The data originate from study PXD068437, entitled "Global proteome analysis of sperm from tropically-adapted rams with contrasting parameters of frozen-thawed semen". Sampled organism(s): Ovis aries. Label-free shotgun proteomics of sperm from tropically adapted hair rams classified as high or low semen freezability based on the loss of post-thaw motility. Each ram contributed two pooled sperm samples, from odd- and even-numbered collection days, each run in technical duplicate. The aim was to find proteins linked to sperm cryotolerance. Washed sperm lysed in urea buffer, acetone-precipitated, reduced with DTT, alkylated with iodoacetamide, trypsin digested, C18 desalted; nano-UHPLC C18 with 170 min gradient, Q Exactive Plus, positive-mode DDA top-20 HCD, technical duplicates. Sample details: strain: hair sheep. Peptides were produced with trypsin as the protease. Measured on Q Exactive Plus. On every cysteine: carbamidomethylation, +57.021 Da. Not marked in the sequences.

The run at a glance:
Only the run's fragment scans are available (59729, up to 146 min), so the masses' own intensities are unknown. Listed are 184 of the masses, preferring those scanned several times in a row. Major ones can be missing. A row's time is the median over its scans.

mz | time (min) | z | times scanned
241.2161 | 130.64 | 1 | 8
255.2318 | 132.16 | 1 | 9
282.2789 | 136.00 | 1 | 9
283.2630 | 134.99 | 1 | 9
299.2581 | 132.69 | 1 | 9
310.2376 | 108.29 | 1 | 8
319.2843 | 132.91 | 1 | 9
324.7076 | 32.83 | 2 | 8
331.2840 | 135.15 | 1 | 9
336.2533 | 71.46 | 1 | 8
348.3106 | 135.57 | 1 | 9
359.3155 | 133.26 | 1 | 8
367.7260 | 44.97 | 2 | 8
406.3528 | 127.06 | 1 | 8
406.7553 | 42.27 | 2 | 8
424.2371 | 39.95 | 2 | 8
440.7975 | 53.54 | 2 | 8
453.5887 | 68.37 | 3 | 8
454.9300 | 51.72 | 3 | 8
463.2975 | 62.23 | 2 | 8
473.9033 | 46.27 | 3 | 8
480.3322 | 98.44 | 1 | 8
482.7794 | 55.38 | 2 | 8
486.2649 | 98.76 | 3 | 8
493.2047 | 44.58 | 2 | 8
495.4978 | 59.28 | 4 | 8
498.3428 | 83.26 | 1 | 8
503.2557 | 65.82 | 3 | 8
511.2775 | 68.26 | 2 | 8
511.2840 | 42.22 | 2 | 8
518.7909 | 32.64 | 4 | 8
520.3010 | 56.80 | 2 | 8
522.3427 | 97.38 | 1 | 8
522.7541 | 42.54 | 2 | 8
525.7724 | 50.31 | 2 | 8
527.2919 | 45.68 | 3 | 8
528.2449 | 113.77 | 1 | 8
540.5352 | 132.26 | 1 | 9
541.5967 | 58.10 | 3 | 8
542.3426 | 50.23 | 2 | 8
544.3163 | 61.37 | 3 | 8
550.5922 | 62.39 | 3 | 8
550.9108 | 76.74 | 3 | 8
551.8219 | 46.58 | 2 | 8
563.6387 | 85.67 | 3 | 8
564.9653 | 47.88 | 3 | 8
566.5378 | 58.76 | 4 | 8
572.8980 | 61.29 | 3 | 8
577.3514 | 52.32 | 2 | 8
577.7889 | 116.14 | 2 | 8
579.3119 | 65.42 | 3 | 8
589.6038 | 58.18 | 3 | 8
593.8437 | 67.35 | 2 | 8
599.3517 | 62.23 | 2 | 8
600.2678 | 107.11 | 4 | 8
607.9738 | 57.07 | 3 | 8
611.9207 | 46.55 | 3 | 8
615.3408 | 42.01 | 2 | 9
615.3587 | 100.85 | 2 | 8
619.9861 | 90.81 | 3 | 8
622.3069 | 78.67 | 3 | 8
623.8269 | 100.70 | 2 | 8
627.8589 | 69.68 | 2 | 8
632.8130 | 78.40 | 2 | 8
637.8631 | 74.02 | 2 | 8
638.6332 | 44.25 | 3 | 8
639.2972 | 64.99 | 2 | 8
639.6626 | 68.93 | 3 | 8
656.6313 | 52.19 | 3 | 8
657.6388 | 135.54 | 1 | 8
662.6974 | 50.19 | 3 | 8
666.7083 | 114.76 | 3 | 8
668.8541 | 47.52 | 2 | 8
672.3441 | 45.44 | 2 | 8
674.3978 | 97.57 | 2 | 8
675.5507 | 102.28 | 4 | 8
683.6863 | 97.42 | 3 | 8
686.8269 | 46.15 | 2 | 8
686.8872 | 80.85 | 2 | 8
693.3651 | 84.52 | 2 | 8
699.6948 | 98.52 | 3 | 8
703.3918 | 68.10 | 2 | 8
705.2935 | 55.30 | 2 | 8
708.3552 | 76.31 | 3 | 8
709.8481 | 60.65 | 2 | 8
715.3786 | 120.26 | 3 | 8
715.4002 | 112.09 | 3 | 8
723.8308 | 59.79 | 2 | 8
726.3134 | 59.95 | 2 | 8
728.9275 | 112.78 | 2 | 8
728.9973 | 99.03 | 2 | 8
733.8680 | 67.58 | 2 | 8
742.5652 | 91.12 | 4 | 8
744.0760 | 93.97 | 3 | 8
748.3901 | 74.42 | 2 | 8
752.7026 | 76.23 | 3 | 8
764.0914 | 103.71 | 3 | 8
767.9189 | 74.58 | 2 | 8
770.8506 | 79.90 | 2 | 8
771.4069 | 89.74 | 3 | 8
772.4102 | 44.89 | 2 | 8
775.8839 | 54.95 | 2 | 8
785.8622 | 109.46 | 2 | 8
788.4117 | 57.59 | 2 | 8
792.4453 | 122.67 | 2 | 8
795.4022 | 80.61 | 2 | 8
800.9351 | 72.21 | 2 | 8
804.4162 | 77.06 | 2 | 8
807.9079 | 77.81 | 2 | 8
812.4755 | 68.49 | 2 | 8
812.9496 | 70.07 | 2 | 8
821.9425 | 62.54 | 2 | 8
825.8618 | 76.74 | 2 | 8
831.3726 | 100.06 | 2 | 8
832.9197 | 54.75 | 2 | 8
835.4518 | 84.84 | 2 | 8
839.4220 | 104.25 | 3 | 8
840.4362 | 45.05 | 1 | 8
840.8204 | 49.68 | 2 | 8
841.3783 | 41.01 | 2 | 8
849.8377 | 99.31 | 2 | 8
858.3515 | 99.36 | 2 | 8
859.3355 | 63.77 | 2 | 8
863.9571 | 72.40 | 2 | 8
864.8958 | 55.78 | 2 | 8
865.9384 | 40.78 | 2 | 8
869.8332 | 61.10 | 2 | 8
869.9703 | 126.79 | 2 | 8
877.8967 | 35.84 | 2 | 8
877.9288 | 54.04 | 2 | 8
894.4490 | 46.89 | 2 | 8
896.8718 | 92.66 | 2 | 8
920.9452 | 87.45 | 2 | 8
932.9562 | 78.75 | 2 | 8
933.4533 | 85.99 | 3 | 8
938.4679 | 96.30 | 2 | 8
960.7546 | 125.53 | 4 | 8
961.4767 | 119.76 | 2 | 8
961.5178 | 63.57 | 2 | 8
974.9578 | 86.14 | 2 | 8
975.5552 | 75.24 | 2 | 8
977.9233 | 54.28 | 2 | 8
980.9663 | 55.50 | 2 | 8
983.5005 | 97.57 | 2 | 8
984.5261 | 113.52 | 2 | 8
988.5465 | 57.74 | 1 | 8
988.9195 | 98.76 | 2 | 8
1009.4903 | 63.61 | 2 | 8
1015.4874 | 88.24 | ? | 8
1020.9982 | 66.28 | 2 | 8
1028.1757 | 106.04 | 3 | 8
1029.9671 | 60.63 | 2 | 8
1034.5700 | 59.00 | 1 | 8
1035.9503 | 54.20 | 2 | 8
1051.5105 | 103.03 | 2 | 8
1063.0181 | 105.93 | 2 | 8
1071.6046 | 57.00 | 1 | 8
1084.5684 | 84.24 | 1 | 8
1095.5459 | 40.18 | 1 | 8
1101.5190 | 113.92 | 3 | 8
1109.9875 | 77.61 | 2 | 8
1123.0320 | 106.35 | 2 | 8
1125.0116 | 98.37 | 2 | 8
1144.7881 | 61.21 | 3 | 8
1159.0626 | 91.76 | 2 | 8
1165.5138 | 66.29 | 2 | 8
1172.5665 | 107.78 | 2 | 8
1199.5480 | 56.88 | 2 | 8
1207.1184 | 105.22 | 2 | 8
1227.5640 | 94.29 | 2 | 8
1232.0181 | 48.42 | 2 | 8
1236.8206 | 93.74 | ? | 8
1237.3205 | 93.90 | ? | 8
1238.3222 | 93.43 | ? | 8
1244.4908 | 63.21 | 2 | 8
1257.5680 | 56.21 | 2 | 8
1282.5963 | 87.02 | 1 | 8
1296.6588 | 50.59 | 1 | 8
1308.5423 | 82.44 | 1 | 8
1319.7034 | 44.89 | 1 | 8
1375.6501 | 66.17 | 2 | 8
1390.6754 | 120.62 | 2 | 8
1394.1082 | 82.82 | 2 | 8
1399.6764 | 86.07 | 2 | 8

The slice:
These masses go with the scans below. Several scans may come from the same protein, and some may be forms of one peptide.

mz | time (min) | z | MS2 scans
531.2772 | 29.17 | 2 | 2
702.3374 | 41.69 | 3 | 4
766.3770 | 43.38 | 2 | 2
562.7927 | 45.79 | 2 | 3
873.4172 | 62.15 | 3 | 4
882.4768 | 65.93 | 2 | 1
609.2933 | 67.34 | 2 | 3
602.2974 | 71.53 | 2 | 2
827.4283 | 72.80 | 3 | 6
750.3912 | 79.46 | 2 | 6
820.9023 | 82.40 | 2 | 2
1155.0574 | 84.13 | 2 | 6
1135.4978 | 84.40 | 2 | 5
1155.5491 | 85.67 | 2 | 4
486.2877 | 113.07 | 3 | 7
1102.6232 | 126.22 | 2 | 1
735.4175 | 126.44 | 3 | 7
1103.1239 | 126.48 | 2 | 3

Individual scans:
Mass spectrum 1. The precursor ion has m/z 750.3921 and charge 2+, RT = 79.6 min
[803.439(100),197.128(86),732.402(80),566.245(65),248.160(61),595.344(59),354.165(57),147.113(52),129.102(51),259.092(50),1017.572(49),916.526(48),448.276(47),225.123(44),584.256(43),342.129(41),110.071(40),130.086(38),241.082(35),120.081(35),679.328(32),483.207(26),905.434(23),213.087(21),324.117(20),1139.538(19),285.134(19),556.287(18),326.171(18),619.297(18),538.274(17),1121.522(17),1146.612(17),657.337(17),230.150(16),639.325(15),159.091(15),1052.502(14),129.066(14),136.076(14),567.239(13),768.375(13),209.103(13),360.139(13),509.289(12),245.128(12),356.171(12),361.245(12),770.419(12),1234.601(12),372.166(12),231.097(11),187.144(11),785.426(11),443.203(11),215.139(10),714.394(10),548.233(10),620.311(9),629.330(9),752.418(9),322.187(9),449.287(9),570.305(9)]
Fragment assignments: 147.113 y1; 248.160 y2; 361.245 y3; 448.276 y4; 595.344 y5; 732.402 y6; 803.439 y7; 916.526 y8; 1017.572 y9; 509.289 y9(2+); 1146.612 y10; 225.123 b2; 354.165 b3; 483.207 b4; 584.256 b5; 768.375 b7; 905.434 b8; 1052.502 b9; 1139.538 b10; 129.102 y1-18; 130.086 y1-17; 230.150 y2-18; 714.394 y6-18; 785.426 y7-18; 629.330 y11-18(2+); 566.245 b5-18; 679.328 b6-18; 1121.522 b10-18; 1234.601 b11-18; 197.128 a2; 326.171 a3; 187.144 TL-28 internal; 209.103 AH internal; 213.087 ET-18 internal; 215.139 TL internal; 231.097 ET internal; 241.082 EE-18 internal; 259.092 EE internal; 285.134 HF internal; 322.187 LAH internal; 342.129 EET-18 internal; 356.171 AHF internal; 360.139 EET internal; 372.166 HFS internal; 443.203 AHFS internal; 110.071 H immonium; 120.081 F immonium
Putative peptide: (pyro)-QIEETLAHFSLTK (99%)
Source protein: Hexokinase 1 (HK1, A0AC11BGW9)

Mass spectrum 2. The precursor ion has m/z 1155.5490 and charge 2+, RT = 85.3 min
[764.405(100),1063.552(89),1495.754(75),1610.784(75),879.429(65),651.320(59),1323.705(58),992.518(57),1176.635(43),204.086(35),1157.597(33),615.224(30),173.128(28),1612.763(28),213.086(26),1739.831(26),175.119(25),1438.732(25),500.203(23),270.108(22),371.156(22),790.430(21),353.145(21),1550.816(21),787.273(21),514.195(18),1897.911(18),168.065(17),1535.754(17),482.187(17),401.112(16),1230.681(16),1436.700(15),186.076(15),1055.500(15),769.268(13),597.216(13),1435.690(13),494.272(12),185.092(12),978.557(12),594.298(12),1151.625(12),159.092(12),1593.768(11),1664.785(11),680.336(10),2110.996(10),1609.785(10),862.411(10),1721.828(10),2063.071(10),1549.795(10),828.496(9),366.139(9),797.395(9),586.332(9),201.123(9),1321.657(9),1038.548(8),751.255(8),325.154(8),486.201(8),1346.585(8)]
Fragment assignments: 175.119 y1; 594.298 y5; 651.320 y6; 764.405 y7; 879.429 y8; 992.518 y9; 1063.552 y10; 1176.635 y11; 1323.705 y12; 1438.732 y13; 1495.754 y14; 1610.784 y15; 1739.831 y16; 1897.911 y18; 1055.500 y20(2+); 201.123 b2; 862.411 y8-17; 1593.768 y15-17; 1721.828 y16-18; 173.128 a2; 185.092 PD-28 internal; 213.086 PD internal; 270.108 PDG internal; 371.156 PDGT internal; 615.224 PDGTEN(deam) internal
Putative peptide: SIPDGTEN(deam)GDFLALDLGGTNFR (99%)
Source protein: Hexokinase 1 (HK1, A0AC11BGW9)

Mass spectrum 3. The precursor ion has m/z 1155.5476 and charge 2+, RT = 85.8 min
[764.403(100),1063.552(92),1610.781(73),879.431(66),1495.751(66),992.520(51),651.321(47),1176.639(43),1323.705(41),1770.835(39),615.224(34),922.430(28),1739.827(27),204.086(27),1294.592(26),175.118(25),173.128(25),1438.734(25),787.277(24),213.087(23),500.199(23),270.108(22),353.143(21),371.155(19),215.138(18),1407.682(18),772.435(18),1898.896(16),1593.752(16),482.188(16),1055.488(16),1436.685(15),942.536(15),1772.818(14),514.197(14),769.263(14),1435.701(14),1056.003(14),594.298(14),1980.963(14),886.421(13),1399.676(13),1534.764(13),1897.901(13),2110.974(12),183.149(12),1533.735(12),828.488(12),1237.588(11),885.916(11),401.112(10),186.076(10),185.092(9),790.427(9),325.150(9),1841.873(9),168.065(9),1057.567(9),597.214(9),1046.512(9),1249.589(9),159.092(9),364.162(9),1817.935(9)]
The same precursor as scan 2 and at about the same time. Recurring here: that scan's y11, y12, y13, y14, y15, y16, y18 and y20(2+).
Fragment assignments: 175.118 y1; 594.298 y5; 651.321 y6; 764.403 y7; 879.431 y8; 992.520 y9; 1063.552 y10; 1176.639 y11; 1323.705 y12; 1438.734 y13; 1495.751 y14; 1610.781 y15; 1739.827 y16; 1897.901 y18; 1055.488 y20(2+); 1593.752 y15-17; 173.128 a2; 185.092 PD-28 internal; 213.087 PD internal; 270.108 PDG internal; 371.155 PDGT internal; 500.199 PDGTE internal; 615.224 PDGTEN(deam) internal; 1898.896 y18 isotope
Putative peptide: SIPDGTEN(deam)GDFLALDLGGTNFR (99%)
Source protein: Hexokinase 1 (HK1, A0AC11BGW9)

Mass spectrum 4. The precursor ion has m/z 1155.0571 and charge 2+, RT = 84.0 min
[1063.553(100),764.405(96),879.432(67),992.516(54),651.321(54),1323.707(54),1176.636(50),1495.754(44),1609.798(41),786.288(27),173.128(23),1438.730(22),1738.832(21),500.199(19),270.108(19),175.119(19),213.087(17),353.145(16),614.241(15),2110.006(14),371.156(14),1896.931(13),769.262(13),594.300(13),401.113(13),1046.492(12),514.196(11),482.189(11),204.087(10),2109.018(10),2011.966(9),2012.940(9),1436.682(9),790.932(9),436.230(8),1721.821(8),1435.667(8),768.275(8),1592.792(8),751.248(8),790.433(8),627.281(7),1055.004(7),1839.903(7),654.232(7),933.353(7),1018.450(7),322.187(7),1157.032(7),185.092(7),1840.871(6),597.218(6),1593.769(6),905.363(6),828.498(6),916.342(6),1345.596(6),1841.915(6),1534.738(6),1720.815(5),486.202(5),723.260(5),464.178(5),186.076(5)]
Relative to scan 3, the neutral mass is about 0.98 Da lighter. Shared peaks include scan 3's y7, y8, y9, y10, y11, y12, y13 and y14. Moved by the same mass, divided by the ion's charge: that scan's y15 to 1609.798, y16 to 1738.832, y20(2+) to 1055.004.
Fragment assignments: 175.119 y1; 322.187 y2; 436.230 y3; 594.300 y5; 651.321 y6; 764.405 y7; 879.432 y8; 992.516 y9; 1063.553 y10; 1176.636 y11; 1323.707 y12; 1438.730 y13; 1495.754 y14; 1609.798 y15; 1738.832 y16; 1839.903 y17; 1055.004 y20(2+); 1720.815 y16-18; 1721.821 y16-17; 1046.492 y20-17(2+); 173.128 a2; 185.092 PD-28 internal; 213.087 PD internal; 270.108 PDG internal; 371.156 PDGT internal; 500.199 PDGTE internal; 614.241 PDGTEN internal
Putative peptide: SIPDGTENGDFLALDLGGTNFR (99%)
Source protein: Hexokinase 1 (HK1, A0AC11BGW9)

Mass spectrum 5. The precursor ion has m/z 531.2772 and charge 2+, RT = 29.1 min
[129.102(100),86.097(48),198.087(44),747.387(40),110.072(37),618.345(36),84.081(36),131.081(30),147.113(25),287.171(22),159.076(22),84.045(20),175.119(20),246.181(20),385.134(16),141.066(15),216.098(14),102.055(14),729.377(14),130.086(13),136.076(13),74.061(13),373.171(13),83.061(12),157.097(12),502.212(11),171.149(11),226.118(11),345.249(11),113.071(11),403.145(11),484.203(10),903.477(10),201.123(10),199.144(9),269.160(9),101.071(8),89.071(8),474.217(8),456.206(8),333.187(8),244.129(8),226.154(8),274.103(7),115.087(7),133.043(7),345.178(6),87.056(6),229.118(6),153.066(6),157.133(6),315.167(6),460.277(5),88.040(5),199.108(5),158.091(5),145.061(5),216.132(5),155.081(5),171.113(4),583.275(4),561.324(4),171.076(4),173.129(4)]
Fragment assignments: 147.113 y1; 246.181 y2; 345.249 y3; 460.277 y4; 561.324 y5; 618.345 y6; 747.387 y7; 903.477 y9; 159.076 b2; 216.098 b3; 315.167 b4; 129.102 y1-18; 130.086 y1-17; 729.377 y7-18; 141.066 b2-18; 198.087 b3-18; 131.081 a2; 287.171 a4; 226.118 SGV-18 internal; 244.129 SGV internal; 274.103 GTD internal; 373.171 SGVE internal; 403.145 EGTD internal; 74.061 T immonium; 84.045 E-18 immonium; 84.081 K-17 immonium; 88.040 D immonium; 102.055 E immonium
Putative peptide: ASGVEGTDVVK (99%)
Source protein: Hexokinase 1 (HK1, A0AC11BGW9)

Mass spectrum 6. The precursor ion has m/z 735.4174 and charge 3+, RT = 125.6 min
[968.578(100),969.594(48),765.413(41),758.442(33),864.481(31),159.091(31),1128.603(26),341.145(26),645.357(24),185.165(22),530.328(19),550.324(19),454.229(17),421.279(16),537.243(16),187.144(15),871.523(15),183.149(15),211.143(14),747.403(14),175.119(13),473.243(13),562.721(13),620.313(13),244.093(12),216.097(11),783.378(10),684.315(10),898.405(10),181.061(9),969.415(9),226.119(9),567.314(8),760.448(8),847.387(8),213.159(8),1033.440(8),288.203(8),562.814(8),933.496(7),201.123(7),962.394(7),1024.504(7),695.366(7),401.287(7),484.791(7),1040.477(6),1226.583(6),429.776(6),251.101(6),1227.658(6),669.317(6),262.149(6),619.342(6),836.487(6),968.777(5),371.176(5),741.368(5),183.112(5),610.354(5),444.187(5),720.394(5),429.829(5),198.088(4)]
Fragment assignments: 175.119 y1; 288.203 y2; 401.287 y3; 530.328 y4; 645.357 y5; 758.442 y6; 871.523 y7; 968.578 y8; 484.791 y8(2+); 1128.603 y9; 1227.658 y10; 213.159 b2; 185.165 a2; 371.176 CPL internal; 421.279 IPPL internal; 550.324 PPLIE internal
Putative peptide: VIPPLIESQVCPLIDEILR (99%)
Source protein: BPI fold containing family A member 3 (BPIFA3, A0AC11BIK7)

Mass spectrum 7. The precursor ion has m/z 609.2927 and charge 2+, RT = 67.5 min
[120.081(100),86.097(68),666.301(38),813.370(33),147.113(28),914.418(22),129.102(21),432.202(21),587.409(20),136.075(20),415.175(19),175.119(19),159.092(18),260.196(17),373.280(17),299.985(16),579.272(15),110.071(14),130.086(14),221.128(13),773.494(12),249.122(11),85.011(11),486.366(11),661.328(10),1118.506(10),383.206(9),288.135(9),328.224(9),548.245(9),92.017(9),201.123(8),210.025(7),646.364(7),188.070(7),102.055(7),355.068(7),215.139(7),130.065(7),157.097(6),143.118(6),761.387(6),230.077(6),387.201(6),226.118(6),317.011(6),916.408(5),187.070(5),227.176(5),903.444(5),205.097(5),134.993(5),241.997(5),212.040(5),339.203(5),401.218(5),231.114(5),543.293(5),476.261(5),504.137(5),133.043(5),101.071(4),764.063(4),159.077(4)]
Fragment assignments: 175.119 y1; 432.202 y3; 579.272 y4; 666.301 y5; 813.370 y6; 914.418 y7; 1118.506 y9; 157.097 b2; 415.175 y3-17; 387.201 b4-18; 129.102 a2; 120.081 F immonium; 133.043 C(cam) immonium
Putative peptide: VGFTFSFPCR (99%)
Source protein: Hexokinase 1 (HK1, A0AC11BGW9)

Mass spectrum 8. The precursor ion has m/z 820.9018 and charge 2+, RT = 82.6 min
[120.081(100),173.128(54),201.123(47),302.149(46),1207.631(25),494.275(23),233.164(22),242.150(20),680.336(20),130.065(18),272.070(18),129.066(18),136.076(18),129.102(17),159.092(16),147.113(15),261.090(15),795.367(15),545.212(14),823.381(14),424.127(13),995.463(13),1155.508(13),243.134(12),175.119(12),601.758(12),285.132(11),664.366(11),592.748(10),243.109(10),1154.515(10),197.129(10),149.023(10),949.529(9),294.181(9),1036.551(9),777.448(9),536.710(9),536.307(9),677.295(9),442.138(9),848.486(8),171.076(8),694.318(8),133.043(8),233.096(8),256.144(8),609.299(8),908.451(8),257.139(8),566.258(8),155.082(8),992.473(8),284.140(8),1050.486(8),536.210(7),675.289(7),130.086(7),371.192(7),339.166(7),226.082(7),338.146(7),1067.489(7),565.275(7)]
Fragment assignments: 201.123 b2; 1154.515 b10; 242.150 y2-18; 243.134 y2-17; 173.128 a2
Putative peptide: SLMEQDIAHELNQL (60%) / another sequence or form (40%)
Source protein: BPI fold containing family A member 3 (BPIFA3, A0AC11BIK7), if the peptide is right

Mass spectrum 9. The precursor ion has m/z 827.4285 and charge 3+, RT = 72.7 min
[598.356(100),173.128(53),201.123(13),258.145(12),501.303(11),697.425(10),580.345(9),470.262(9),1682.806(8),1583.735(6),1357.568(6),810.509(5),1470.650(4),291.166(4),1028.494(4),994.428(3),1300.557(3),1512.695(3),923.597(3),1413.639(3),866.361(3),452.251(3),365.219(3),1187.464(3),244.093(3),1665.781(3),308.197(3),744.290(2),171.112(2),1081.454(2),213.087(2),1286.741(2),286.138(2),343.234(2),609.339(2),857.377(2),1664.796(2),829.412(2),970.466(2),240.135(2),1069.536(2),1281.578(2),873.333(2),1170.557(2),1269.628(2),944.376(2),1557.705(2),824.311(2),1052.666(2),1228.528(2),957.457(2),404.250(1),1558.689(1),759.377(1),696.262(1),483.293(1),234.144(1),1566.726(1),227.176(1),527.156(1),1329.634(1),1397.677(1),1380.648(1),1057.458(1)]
Fragment assignments: -
Putative peptide: unknown

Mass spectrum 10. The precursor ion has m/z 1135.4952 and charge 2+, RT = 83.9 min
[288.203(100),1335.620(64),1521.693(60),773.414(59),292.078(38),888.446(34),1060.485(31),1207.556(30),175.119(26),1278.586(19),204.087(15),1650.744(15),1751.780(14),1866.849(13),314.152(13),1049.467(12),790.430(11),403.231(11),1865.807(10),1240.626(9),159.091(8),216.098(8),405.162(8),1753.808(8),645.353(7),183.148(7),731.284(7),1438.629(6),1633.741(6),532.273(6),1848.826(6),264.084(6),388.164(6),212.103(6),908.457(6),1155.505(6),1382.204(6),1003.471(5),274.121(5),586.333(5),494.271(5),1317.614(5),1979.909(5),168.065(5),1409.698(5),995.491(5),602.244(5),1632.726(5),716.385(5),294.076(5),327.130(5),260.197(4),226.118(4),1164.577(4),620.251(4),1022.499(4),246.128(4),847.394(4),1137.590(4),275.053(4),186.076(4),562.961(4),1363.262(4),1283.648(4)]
Fragment assignments: 175.119 y1; 288.203 y2; 403.231 y3; 532.273 y4; 645.353 y5; 716.385 y6; 773.414 y7; 888.446 y8; 1003.471 y9; 1060.485 y10; 1207.556 y11; 1278.586 y12; 1335.620 y13; 1521.693 y14; 1650.744 y15; 1751.780 y16; 1865.807 y17; 292.078 b2; 405.162 b3; 620.251 b5; 1317.614 y13-18; 1632.726 y15-18; 1633.741 y15-17; 1848.826 y17-17; 602.244 b5-18; 731.284 b6-18; 264.084 a2; 216.098 NT internal; 246.128 CI-28 internal; 274.121 CI internal; 388.164 CIN internal; 159.091 W immonium
Putative peptide: MCINTEWGAFGDDGALEDIR (99%)
Source protein: Hexokinase 1 (HK1, A0AC11BGW9)

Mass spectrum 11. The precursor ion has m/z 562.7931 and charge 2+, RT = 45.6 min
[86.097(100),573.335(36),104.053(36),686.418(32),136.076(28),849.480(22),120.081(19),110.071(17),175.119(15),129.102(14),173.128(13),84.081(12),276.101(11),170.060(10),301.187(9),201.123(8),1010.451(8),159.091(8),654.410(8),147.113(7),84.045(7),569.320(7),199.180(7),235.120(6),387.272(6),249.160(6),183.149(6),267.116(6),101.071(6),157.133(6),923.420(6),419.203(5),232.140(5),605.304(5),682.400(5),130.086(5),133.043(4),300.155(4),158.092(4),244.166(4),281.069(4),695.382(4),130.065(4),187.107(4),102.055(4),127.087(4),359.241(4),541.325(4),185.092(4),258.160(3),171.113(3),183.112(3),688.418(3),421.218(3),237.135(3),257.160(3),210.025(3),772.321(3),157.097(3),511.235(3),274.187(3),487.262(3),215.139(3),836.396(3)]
Fragment assignments: 175.119 y1; 274.187 y2; 387.272 y3; 573.335 y5; 686.418 y6; 849.480 y7; 276.101 b3; 158.092 y1-17; 257.160 y2-17; 171.113 LG internal; 300.155 LGE internal; 84.045 E-18 immonium; 86.097 L/I immonium; 102.055 E immonium; 104.053 M immonium; 136.076 Y immonium
Putative peptide: SGMYLGELVR (50%) / SGMYLGEIVR (50%)
Source protein: Hexokinase 1 (HK1, A0AC11BGW9)

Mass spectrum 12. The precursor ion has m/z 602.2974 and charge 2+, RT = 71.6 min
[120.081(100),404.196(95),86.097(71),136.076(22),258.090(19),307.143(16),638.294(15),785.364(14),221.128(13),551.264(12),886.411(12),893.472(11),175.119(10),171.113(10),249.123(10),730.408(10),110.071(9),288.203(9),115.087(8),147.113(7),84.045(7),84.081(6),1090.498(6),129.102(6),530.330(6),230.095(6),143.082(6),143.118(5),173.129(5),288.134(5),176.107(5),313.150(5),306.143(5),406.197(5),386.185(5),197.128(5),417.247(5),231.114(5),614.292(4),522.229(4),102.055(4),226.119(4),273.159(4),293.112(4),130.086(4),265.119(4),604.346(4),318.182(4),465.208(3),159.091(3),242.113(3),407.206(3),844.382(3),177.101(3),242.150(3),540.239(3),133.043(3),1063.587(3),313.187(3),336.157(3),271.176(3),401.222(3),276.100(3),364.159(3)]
Fragment assignments: 147.113 y1; 307.143 y2; 404.196 y3; 551.264 y4; 638.294 y5; 785.364 y6; 886.411 y7; 1090.498 y9; 171.113 b2; 318.182 b3; 129.102 y1-18; 130.086 y1-17; 386.185 y3-18; 401.222 b4-18; 143.118 a2; 221.128 FT-28 internal; 230.095 PC-28 internal; 231.114 FT-18 internal; 249.123 FT internal; 258.090 PC internal; 288.134 GFT-18 internal; 306.143 GFT internal; 336.157 TFS internal; 84.081 K-17 immonium; 86.097 L/I immonium; 120.081 F immonium; 133.043 C(cam) immonium
Putative peptide: LGFTFSFPCK (99%)
Source protein: Hexokinase 1 (HK1, A0AC11BGW9)

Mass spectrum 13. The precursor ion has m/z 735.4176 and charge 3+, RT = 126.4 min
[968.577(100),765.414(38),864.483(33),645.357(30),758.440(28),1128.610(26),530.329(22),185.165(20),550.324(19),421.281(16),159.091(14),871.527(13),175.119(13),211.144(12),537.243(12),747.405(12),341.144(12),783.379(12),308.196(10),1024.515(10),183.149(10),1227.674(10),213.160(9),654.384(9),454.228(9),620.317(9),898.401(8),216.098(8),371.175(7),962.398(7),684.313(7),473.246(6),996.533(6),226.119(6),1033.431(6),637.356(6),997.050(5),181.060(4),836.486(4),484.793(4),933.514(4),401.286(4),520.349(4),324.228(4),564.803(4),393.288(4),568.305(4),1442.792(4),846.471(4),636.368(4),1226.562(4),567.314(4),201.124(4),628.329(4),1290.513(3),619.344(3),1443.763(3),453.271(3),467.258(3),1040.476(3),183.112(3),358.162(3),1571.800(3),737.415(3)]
Same precursor as scan 6. Shared peaks include that scan's y4, y5, y6, y7, y8, y8(2+), y9 and y10.
Fragment assignments: 175.119 y1; 401.286 y3; 530.329 y4; 645.357 y5; 758.440 y6; 871.527 y7; 968.577 y8; 484.793 y8(2+); 1128.610 y9; 564.803 y9(2+); 1227.674 y10; 1571.800 y13; 213.160 b2; 520.349 b5; 628.329 y5-17; 185.165 a2; 183.149 IP-28 internal; 211.144 IP internal; 216.098 SQ internal; 308.196 IPP internal; 324.228 PLI internal; 358.162 IDE internal; 371.175 CPL internal; 421.281 IPPL internal; 453.271 PLIE internal; 550.324 PPLIE internal; 637.356 PPLIES internal
Putative peptide: VIPPLIESQVCPLIDEILR (99%)
Source protein: BPI fold containing family A member 3 (BPIFA3, A0AC11BIK7)

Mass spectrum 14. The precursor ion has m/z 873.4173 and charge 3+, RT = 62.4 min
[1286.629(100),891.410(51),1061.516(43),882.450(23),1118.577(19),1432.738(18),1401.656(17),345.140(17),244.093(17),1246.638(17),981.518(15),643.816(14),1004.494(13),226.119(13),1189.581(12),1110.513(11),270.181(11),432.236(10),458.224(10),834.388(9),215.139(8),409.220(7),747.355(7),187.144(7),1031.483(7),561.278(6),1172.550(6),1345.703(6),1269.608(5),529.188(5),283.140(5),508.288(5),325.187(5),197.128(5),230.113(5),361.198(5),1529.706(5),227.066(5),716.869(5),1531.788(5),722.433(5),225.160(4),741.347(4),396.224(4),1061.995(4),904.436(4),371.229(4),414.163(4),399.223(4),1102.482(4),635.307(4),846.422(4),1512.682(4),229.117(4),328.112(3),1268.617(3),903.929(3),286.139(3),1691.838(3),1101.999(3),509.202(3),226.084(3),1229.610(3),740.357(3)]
Fragment assignments: 409.220 y3; 508.288 y4; 882.450 y7; 981.518 y8; 1118.577 y9; 1246.638 y10; 1345.703 y11; 1432.738 y12; 716.869 y12(2+); 1691.838 y14; 846.422 y14(2+); 903.929 y15(2+); 1061.995 y18(2+); 1110.513 y19(2+); 270.181 b3; 399.223 b4; 1229.610 y10-17; 1101.999 y19-17(2+); 371.229 a4; 286.139 GVE internal; 414.163 PSND internal; 529.188 PSNDD internal; 904.436 y15(2+) isotope
Putative peptide: LGVEPSNDDCVSVQHVCTIVSFR (99%)
Source protein: Hexokinase 1 (HK1, A0AC11BGW9)
Further peaks fit a co-eluting peptide: ITQDPQGLGSWEAWR, charge 2, m/z 872.43; its peaks: 215.139 b2; 361.198 y2; 432.236 y3; 458.224 b4; 561.278 y4; 740.357 b7; 747.355 y5; 834.388 y6; 891.410 y7; 1004.494 y8; 1061.516 y9; 1189.581 y10; 1286.629 y11; 1401.656 y12; 1529.706 y13

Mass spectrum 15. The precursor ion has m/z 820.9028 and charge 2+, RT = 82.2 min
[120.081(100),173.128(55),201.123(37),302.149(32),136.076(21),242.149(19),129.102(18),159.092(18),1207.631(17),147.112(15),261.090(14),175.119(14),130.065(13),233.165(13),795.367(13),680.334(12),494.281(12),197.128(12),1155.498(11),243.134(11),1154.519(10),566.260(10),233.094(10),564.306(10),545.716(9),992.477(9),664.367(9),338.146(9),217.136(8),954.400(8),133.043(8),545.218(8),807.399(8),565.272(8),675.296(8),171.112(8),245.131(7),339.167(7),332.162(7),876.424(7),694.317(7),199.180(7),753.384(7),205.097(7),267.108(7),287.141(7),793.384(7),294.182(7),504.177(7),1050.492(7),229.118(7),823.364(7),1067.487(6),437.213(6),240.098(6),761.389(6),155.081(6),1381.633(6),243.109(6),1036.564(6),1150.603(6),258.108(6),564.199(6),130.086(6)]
Fragment assignments: 753.384 y6; 201.123 b2; 332.162 b3; 1154.519 b10; 1381.633 b12; 242.149 y2-18; 243.134 y2-17; 807.399 y7-17; 173.128 a2
Putative peptide: SLMEQDIAHELNQL (90%)
Source protein: BPI fold containing family A member 3 (BPIFA3, A0AC11BIK7)

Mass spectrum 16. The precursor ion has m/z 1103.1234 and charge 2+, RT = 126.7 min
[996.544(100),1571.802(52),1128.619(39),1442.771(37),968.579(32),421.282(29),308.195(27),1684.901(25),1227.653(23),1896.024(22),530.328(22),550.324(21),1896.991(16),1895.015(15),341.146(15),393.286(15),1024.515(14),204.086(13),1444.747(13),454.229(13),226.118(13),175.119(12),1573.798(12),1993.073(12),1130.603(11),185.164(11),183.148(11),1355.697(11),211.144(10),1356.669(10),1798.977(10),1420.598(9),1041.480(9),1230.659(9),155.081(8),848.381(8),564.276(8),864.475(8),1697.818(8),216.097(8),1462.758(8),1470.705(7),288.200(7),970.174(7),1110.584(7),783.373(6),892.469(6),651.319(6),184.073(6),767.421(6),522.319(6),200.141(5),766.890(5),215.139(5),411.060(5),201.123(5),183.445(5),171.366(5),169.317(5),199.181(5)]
Fragment assignments: 175.119 y1; 288.200 y2; 530.328 y4; 968.579 y8; 1128.619 y9; 1227.653 y10; 1442.771 y12; 1571.802 y13; 1684.901 y14; 1895.015 y16; 996.544 y17(2+); 1110.584 y9-18; 185.164 a2; 183.148 IP-28 internal; 211.144 IP internal; 216.097 SQ internal; 308.195 IPP internal; 421.282 IPPL internal; 550.324 PPLIE internal; 1896.024 y16 isotope
Putative peptide: VIPPLIESQVCPLIDEILR picked at isotope +1 (99%)
Source protein: BPI fold containing family A member 3 (BPIFA3, A0AC11BIK7)

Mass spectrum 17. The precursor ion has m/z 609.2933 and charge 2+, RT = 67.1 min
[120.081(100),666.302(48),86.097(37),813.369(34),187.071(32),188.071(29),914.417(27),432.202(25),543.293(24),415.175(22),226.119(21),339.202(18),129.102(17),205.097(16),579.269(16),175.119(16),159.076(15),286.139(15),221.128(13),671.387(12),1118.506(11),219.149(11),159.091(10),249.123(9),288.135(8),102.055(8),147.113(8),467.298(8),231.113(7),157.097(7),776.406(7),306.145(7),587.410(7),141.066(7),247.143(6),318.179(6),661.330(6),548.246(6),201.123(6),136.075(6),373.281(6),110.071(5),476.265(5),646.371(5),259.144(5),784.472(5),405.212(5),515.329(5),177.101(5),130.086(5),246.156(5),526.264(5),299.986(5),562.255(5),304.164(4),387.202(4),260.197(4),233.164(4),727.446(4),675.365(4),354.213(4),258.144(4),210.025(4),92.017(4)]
The same precursor as scan 7 and at about the same time. Recurring here: scan 7's b2, y1, y3, y4, y5, y6, y7 and y9.
Fragment assignments: 175.119 y1; 432.202 y3; 579.269 y4; 666.302 y5; 813.369 y6; 914.417 y7; 1118.506 y9; 157.097 b2; 304.164 b3; 405.212 b4; 415.175 y3-17; 387.202 b4-18; 129.102 a2; 177.101 GF-28 internal; 205.097 GF internal; 221.128 FT-28 internal; 231.113 FT-18 internal; 249.123 FT internal; 288.135 GFT-18 internal; 306.145 GFT internal; 120.081 F immonium
Putative peptide: VGFTFSFPCR (99%)
Source protein: Hexokinase 1 (HK1, A0AC11BGW9)

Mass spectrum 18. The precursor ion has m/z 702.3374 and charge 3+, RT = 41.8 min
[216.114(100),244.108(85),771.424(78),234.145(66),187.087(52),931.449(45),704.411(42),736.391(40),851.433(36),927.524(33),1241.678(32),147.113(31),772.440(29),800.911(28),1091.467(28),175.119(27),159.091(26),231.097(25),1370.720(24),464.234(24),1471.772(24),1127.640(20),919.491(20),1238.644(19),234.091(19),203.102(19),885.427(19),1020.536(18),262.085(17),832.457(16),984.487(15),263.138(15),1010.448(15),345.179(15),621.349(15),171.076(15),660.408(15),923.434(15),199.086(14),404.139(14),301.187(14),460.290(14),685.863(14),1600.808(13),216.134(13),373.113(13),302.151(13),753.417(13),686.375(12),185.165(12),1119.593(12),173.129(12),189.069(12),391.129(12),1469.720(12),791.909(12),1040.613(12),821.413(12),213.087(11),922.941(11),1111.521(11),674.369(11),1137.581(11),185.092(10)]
Fragment assignments: 147.113 y1; 234.145 y2; 464.234 y4; 674.369 y6; 771.424 y7; 927.524 y8; 1040.613 y9; 1127.640 y10; 1241.678 y11; 621.349 y11(2+); 1370.720 y12; 685.863 y12(2+); 1471.772 y13; 736.391 y13(2+); 1600.808 y14; 800.911 y14(2+); 851.433 y15(2+); 931.449 y16(2+); 244.108 b2; 404.139 b3; 216.134 y2-18; 345.179 y3-18; 753.417 y7-18; 791.909 y14-18(2+); 922.941 y16-17(2+); 216.114 a2; 203.102 TE-28 internal; 213.087 TE-18 internal; 231.097 TE internal; 234.091 CT-28 internal; 262.085 CT internal; 391.129 CTE internal; 159.091 W immonium
Putative peptide: GWCTETENSIRPPLTESK (99%)
Source protein: Hexokinase 1 (HK1, A0AC11BGW9)

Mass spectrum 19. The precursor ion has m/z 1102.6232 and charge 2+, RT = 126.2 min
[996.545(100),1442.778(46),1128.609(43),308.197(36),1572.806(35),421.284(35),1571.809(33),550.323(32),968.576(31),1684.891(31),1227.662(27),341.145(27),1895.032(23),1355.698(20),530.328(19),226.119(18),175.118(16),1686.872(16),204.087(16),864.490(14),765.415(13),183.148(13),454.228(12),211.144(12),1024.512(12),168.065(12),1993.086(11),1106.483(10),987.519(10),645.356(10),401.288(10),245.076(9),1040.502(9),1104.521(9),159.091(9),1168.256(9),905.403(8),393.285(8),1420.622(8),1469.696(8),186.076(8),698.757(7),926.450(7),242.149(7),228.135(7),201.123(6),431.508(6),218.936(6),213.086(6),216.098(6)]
The same neutral mass as scan 13, in a different charge state and at about the same time. The peaks in common include scan 13's y1, y3, y4, y5, y8, y9 and y13.
Fragment assignments: 175.118 y1; 401.288 y3; 530.328 y4; 645.356 y5; 968.576 y8; 1128.609 y9; 1442.778 y12; 1571.809 y13; 1684.891 y14; 1895.032 y16; 996.545 y17(2+); 183.148 IP-28 internal; 211.144 IP internal; 216.098 SQ internal; 228.135 QV internal; 245.076 DE internal; 308.197 IPP internal; 421.284 IPPL internal; 550.323 PPLIE internal; 1572.806 y13 isotope
Putative peptide: VIPPLIESQVCPLIDEILR (99%)
Source protein: BPI fold containing family A member 3 (BPIFA3, A0AC11BIK7)

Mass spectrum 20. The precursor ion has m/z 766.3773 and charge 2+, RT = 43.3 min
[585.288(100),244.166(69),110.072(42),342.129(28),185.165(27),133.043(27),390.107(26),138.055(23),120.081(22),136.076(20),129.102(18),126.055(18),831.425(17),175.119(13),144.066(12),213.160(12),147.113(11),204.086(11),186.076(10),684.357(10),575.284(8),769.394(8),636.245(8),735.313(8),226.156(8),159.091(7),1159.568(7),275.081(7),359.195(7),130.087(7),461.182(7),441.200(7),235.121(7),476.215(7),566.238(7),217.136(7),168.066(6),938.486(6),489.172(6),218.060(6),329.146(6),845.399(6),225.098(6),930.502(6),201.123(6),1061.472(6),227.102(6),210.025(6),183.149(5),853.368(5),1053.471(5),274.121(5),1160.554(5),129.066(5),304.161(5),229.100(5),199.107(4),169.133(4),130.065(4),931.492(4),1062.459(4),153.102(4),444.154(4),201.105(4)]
Fragment assignments: 147.113 y1; 244.166 y2; 359.195 y3; 585.288 y5; 684.357 y6; 831.425 y7; 930.502 y8; 1159.568 y11; 213.160 b2; 129.102 y1-18; 130.087 y1-17; 226.156 y2-18; 185.165 a2; 275.081 CGG internal; 329.146 GGDV internal; 342.129 PED internal; 390.107 CGGD internal; 441.200 VPED internal; 120.081 F immonium; 133.043 C(cam) immonium
Putative peptide: VLCGGDVFVPEDPK (99%)
Source protein: 4-trimethylaminobutyraldehyde dehydrogenase (JEQ12_001131, A0A836D8J5)

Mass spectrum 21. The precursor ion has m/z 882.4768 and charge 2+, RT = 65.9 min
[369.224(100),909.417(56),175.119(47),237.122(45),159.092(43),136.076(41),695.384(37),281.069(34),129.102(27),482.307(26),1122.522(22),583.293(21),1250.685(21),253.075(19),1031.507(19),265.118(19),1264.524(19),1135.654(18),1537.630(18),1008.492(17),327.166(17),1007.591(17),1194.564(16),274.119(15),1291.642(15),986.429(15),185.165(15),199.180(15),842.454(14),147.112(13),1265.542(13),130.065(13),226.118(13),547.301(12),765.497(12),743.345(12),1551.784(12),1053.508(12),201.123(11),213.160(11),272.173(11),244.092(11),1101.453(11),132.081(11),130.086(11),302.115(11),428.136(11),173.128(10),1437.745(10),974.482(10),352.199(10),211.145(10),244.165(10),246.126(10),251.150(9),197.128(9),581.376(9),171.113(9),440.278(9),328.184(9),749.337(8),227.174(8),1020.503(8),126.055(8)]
Fragment assignments: 175.119 y1; 272.173 y2; 369.224 y3; 974.482 b8; 352.199 y3-17; 226.118 b2-18; 159.092 W immonium
Putative peptide: KDSWTKVEIPNPPPR (25%) / another sequence or form (75%)
Source protein: Uncharacterized protein (JEQ12_004883, A0A6P7EUI4), if the peptide is right
Further peaks fit a co-eluting peptide: LISWYDNEFGYSNR, charge 2, m/z 882.40; its peaks: 227.174 b2; 743.345 y6; 986.429 y8; 1101.453 y9; 1264.524 y10; 1537.630 y12

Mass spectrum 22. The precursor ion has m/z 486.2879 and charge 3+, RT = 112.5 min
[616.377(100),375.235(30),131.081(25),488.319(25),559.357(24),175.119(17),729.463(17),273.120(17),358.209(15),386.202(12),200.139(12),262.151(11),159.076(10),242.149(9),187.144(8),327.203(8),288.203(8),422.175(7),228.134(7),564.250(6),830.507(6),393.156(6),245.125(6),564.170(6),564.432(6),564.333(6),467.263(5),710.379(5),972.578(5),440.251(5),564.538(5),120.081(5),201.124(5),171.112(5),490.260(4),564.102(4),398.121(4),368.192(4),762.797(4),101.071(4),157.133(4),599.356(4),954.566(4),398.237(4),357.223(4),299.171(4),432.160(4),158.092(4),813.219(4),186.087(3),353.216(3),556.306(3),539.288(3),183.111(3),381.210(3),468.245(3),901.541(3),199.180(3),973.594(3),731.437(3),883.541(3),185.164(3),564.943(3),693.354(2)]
Fragment assignments: 175.119 y1; 262.151 y2; 375.235 y3; 488.319 y4; 559.357 y5; 616.377 y6; 729.463 y7; 830.507 y8; 901.541 y9; 972.578 y10; 159.076 b2; 273.120 b3; 386.202 b4; 556.306 b6; 158.092 y1-17; 357.223 y3-18; 358.209 y3-17; 599.356 y6-17; 883.541 y9-18; 954.566 y10-18; 368.192 b4-18; 467.263 b5-18; 468.245 b5-17; 539.288 b6-17; 710.379 b8-18; 131.081 a2; 245.125 a3; 171.112 VA internal; 183.111 LS-18 internal; 186.087 AN internal; 200.139 NL-28 internal; 201.124 LS internal; 228.134 NL internal; 242.149 VAA internal; 299.171 ANL internal; 327.203 NLV internal; 398.237 ANLV internal
Putative peptide: SANLVAATLGAILSR (99%)
Source protein: Hexokinase 1 (HK1, A0AC11BGW9)

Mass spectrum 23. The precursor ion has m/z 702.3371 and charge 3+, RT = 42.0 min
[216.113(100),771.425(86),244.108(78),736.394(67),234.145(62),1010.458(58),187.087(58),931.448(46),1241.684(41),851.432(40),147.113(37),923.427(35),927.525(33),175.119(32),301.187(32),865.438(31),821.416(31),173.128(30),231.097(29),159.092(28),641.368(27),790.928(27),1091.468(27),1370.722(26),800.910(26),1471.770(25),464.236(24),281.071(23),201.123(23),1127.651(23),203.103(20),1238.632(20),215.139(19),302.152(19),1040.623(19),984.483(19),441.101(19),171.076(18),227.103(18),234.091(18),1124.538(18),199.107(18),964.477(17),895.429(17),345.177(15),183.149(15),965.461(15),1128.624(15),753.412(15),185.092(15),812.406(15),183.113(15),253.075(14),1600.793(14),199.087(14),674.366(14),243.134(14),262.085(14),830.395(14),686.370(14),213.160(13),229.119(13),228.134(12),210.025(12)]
Same precursor as scan 18 and at about the same time. Shared peaks include that scan's y11, y12, y13, y13(2+), y14, y14(2+), y15(2+) and y16(2+).
Fragment assignments: 147.113 y1; 234.145 y2; 464.236 y4; 674.366 y6; 771.425 y7; 927.525 y8; 1040.623 y9; 1127.651 y10; 1241.684 y11; 1370.722 y12; 1471.770 y13; 736.394 y13(2+); 1600.793 y14; 800.910 y14(2+); 851.432 y15(2+); 931.448 y16(2+); 244.108 b2; 345.177 y3-18; 753.412 y7-18; 216.113 a2; 173.128 SI-28 internal; 183.113 SI-18 internal; 201.123 SI internal; 203.103 TE-28 internal; 215.139 LT internal; 231.097 TE internal; 234.091 CT-28 internal; 262.085 CT internal; 159.092 W immonium
Putative peptide: GWCTETENSIRPPLTESK (99%)
Source protein: Hexokinase 1 (HK1, A0AC11BGW9)

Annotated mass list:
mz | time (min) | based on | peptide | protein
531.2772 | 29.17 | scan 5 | ASGVEGTDVVK | HK1
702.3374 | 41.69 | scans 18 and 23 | GWCTETENSIRPPLTESK | HK1
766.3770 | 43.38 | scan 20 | VLCGGDVFVPEDPK | 4-trimethylaminobutyraldehyde dehydrogenase (A0A836D8J5)
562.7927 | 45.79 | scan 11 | SGMYLGELVR (I or L uncertain) | HK1
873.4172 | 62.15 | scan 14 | LGVEPSNDDCVSVQHVCTIVSFR | HK1
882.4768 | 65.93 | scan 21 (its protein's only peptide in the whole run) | KDSWTKVEIPNPPPR (only a guess) | Uncharacterized protein (A0A6P7EUI4), if the peptide is right (rests on one peptide)
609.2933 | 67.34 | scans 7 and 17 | VGFTFSFPCR | HK1
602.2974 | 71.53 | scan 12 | LGFTFSFPCK | HK1
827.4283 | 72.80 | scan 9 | unassigned | -
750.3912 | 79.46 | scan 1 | (pyro)-QIEETLAHFSLTK | HK1
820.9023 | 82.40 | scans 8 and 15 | SLMEQDIAHELNQL | BPIFA3
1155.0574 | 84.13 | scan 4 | SIPDGTENGDFLALDLGGTNFR | HK1
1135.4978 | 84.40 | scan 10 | MCINTEWGAFGDDGALEDIR | HK1
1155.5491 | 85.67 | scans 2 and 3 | SIPDGTEN(deam)GDFLALDLGGTNFR | HK1
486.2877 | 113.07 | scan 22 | SANLVAATLGAILSR | HK1
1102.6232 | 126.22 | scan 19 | VIPPLIESQVCPLIDEILR | BPIFA3
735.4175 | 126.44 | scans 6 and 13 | VIPPLIESQVCPLIDEILR | BPIFA3
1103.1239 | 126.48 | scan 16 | VIPPLIESQVCPLIDEILR picked at isotope +1 | BPIFA3

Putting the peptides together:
- Scans 1, 2, 3, 4, 5, 7, 10, 11, 12, 14, 17, 18, 22 and 23: 10 peptides of Hexokinase 1 (HK1, A0AC11BGW9). These scans cover residues 8-25, 154-163, 181-191, 259-278, 302-311, 363-400, 473-485, 522-543 and 602-611 of its 921 residues.
- Scans 6, 13, 15, 16 and 19: 2 peptides of BPI fold containing family A member 3 (BPIFA3, A0AC11BIK7). These scans cover residues 198-216 and 225-238 of its 238 residues. Scan 8 may belong here too.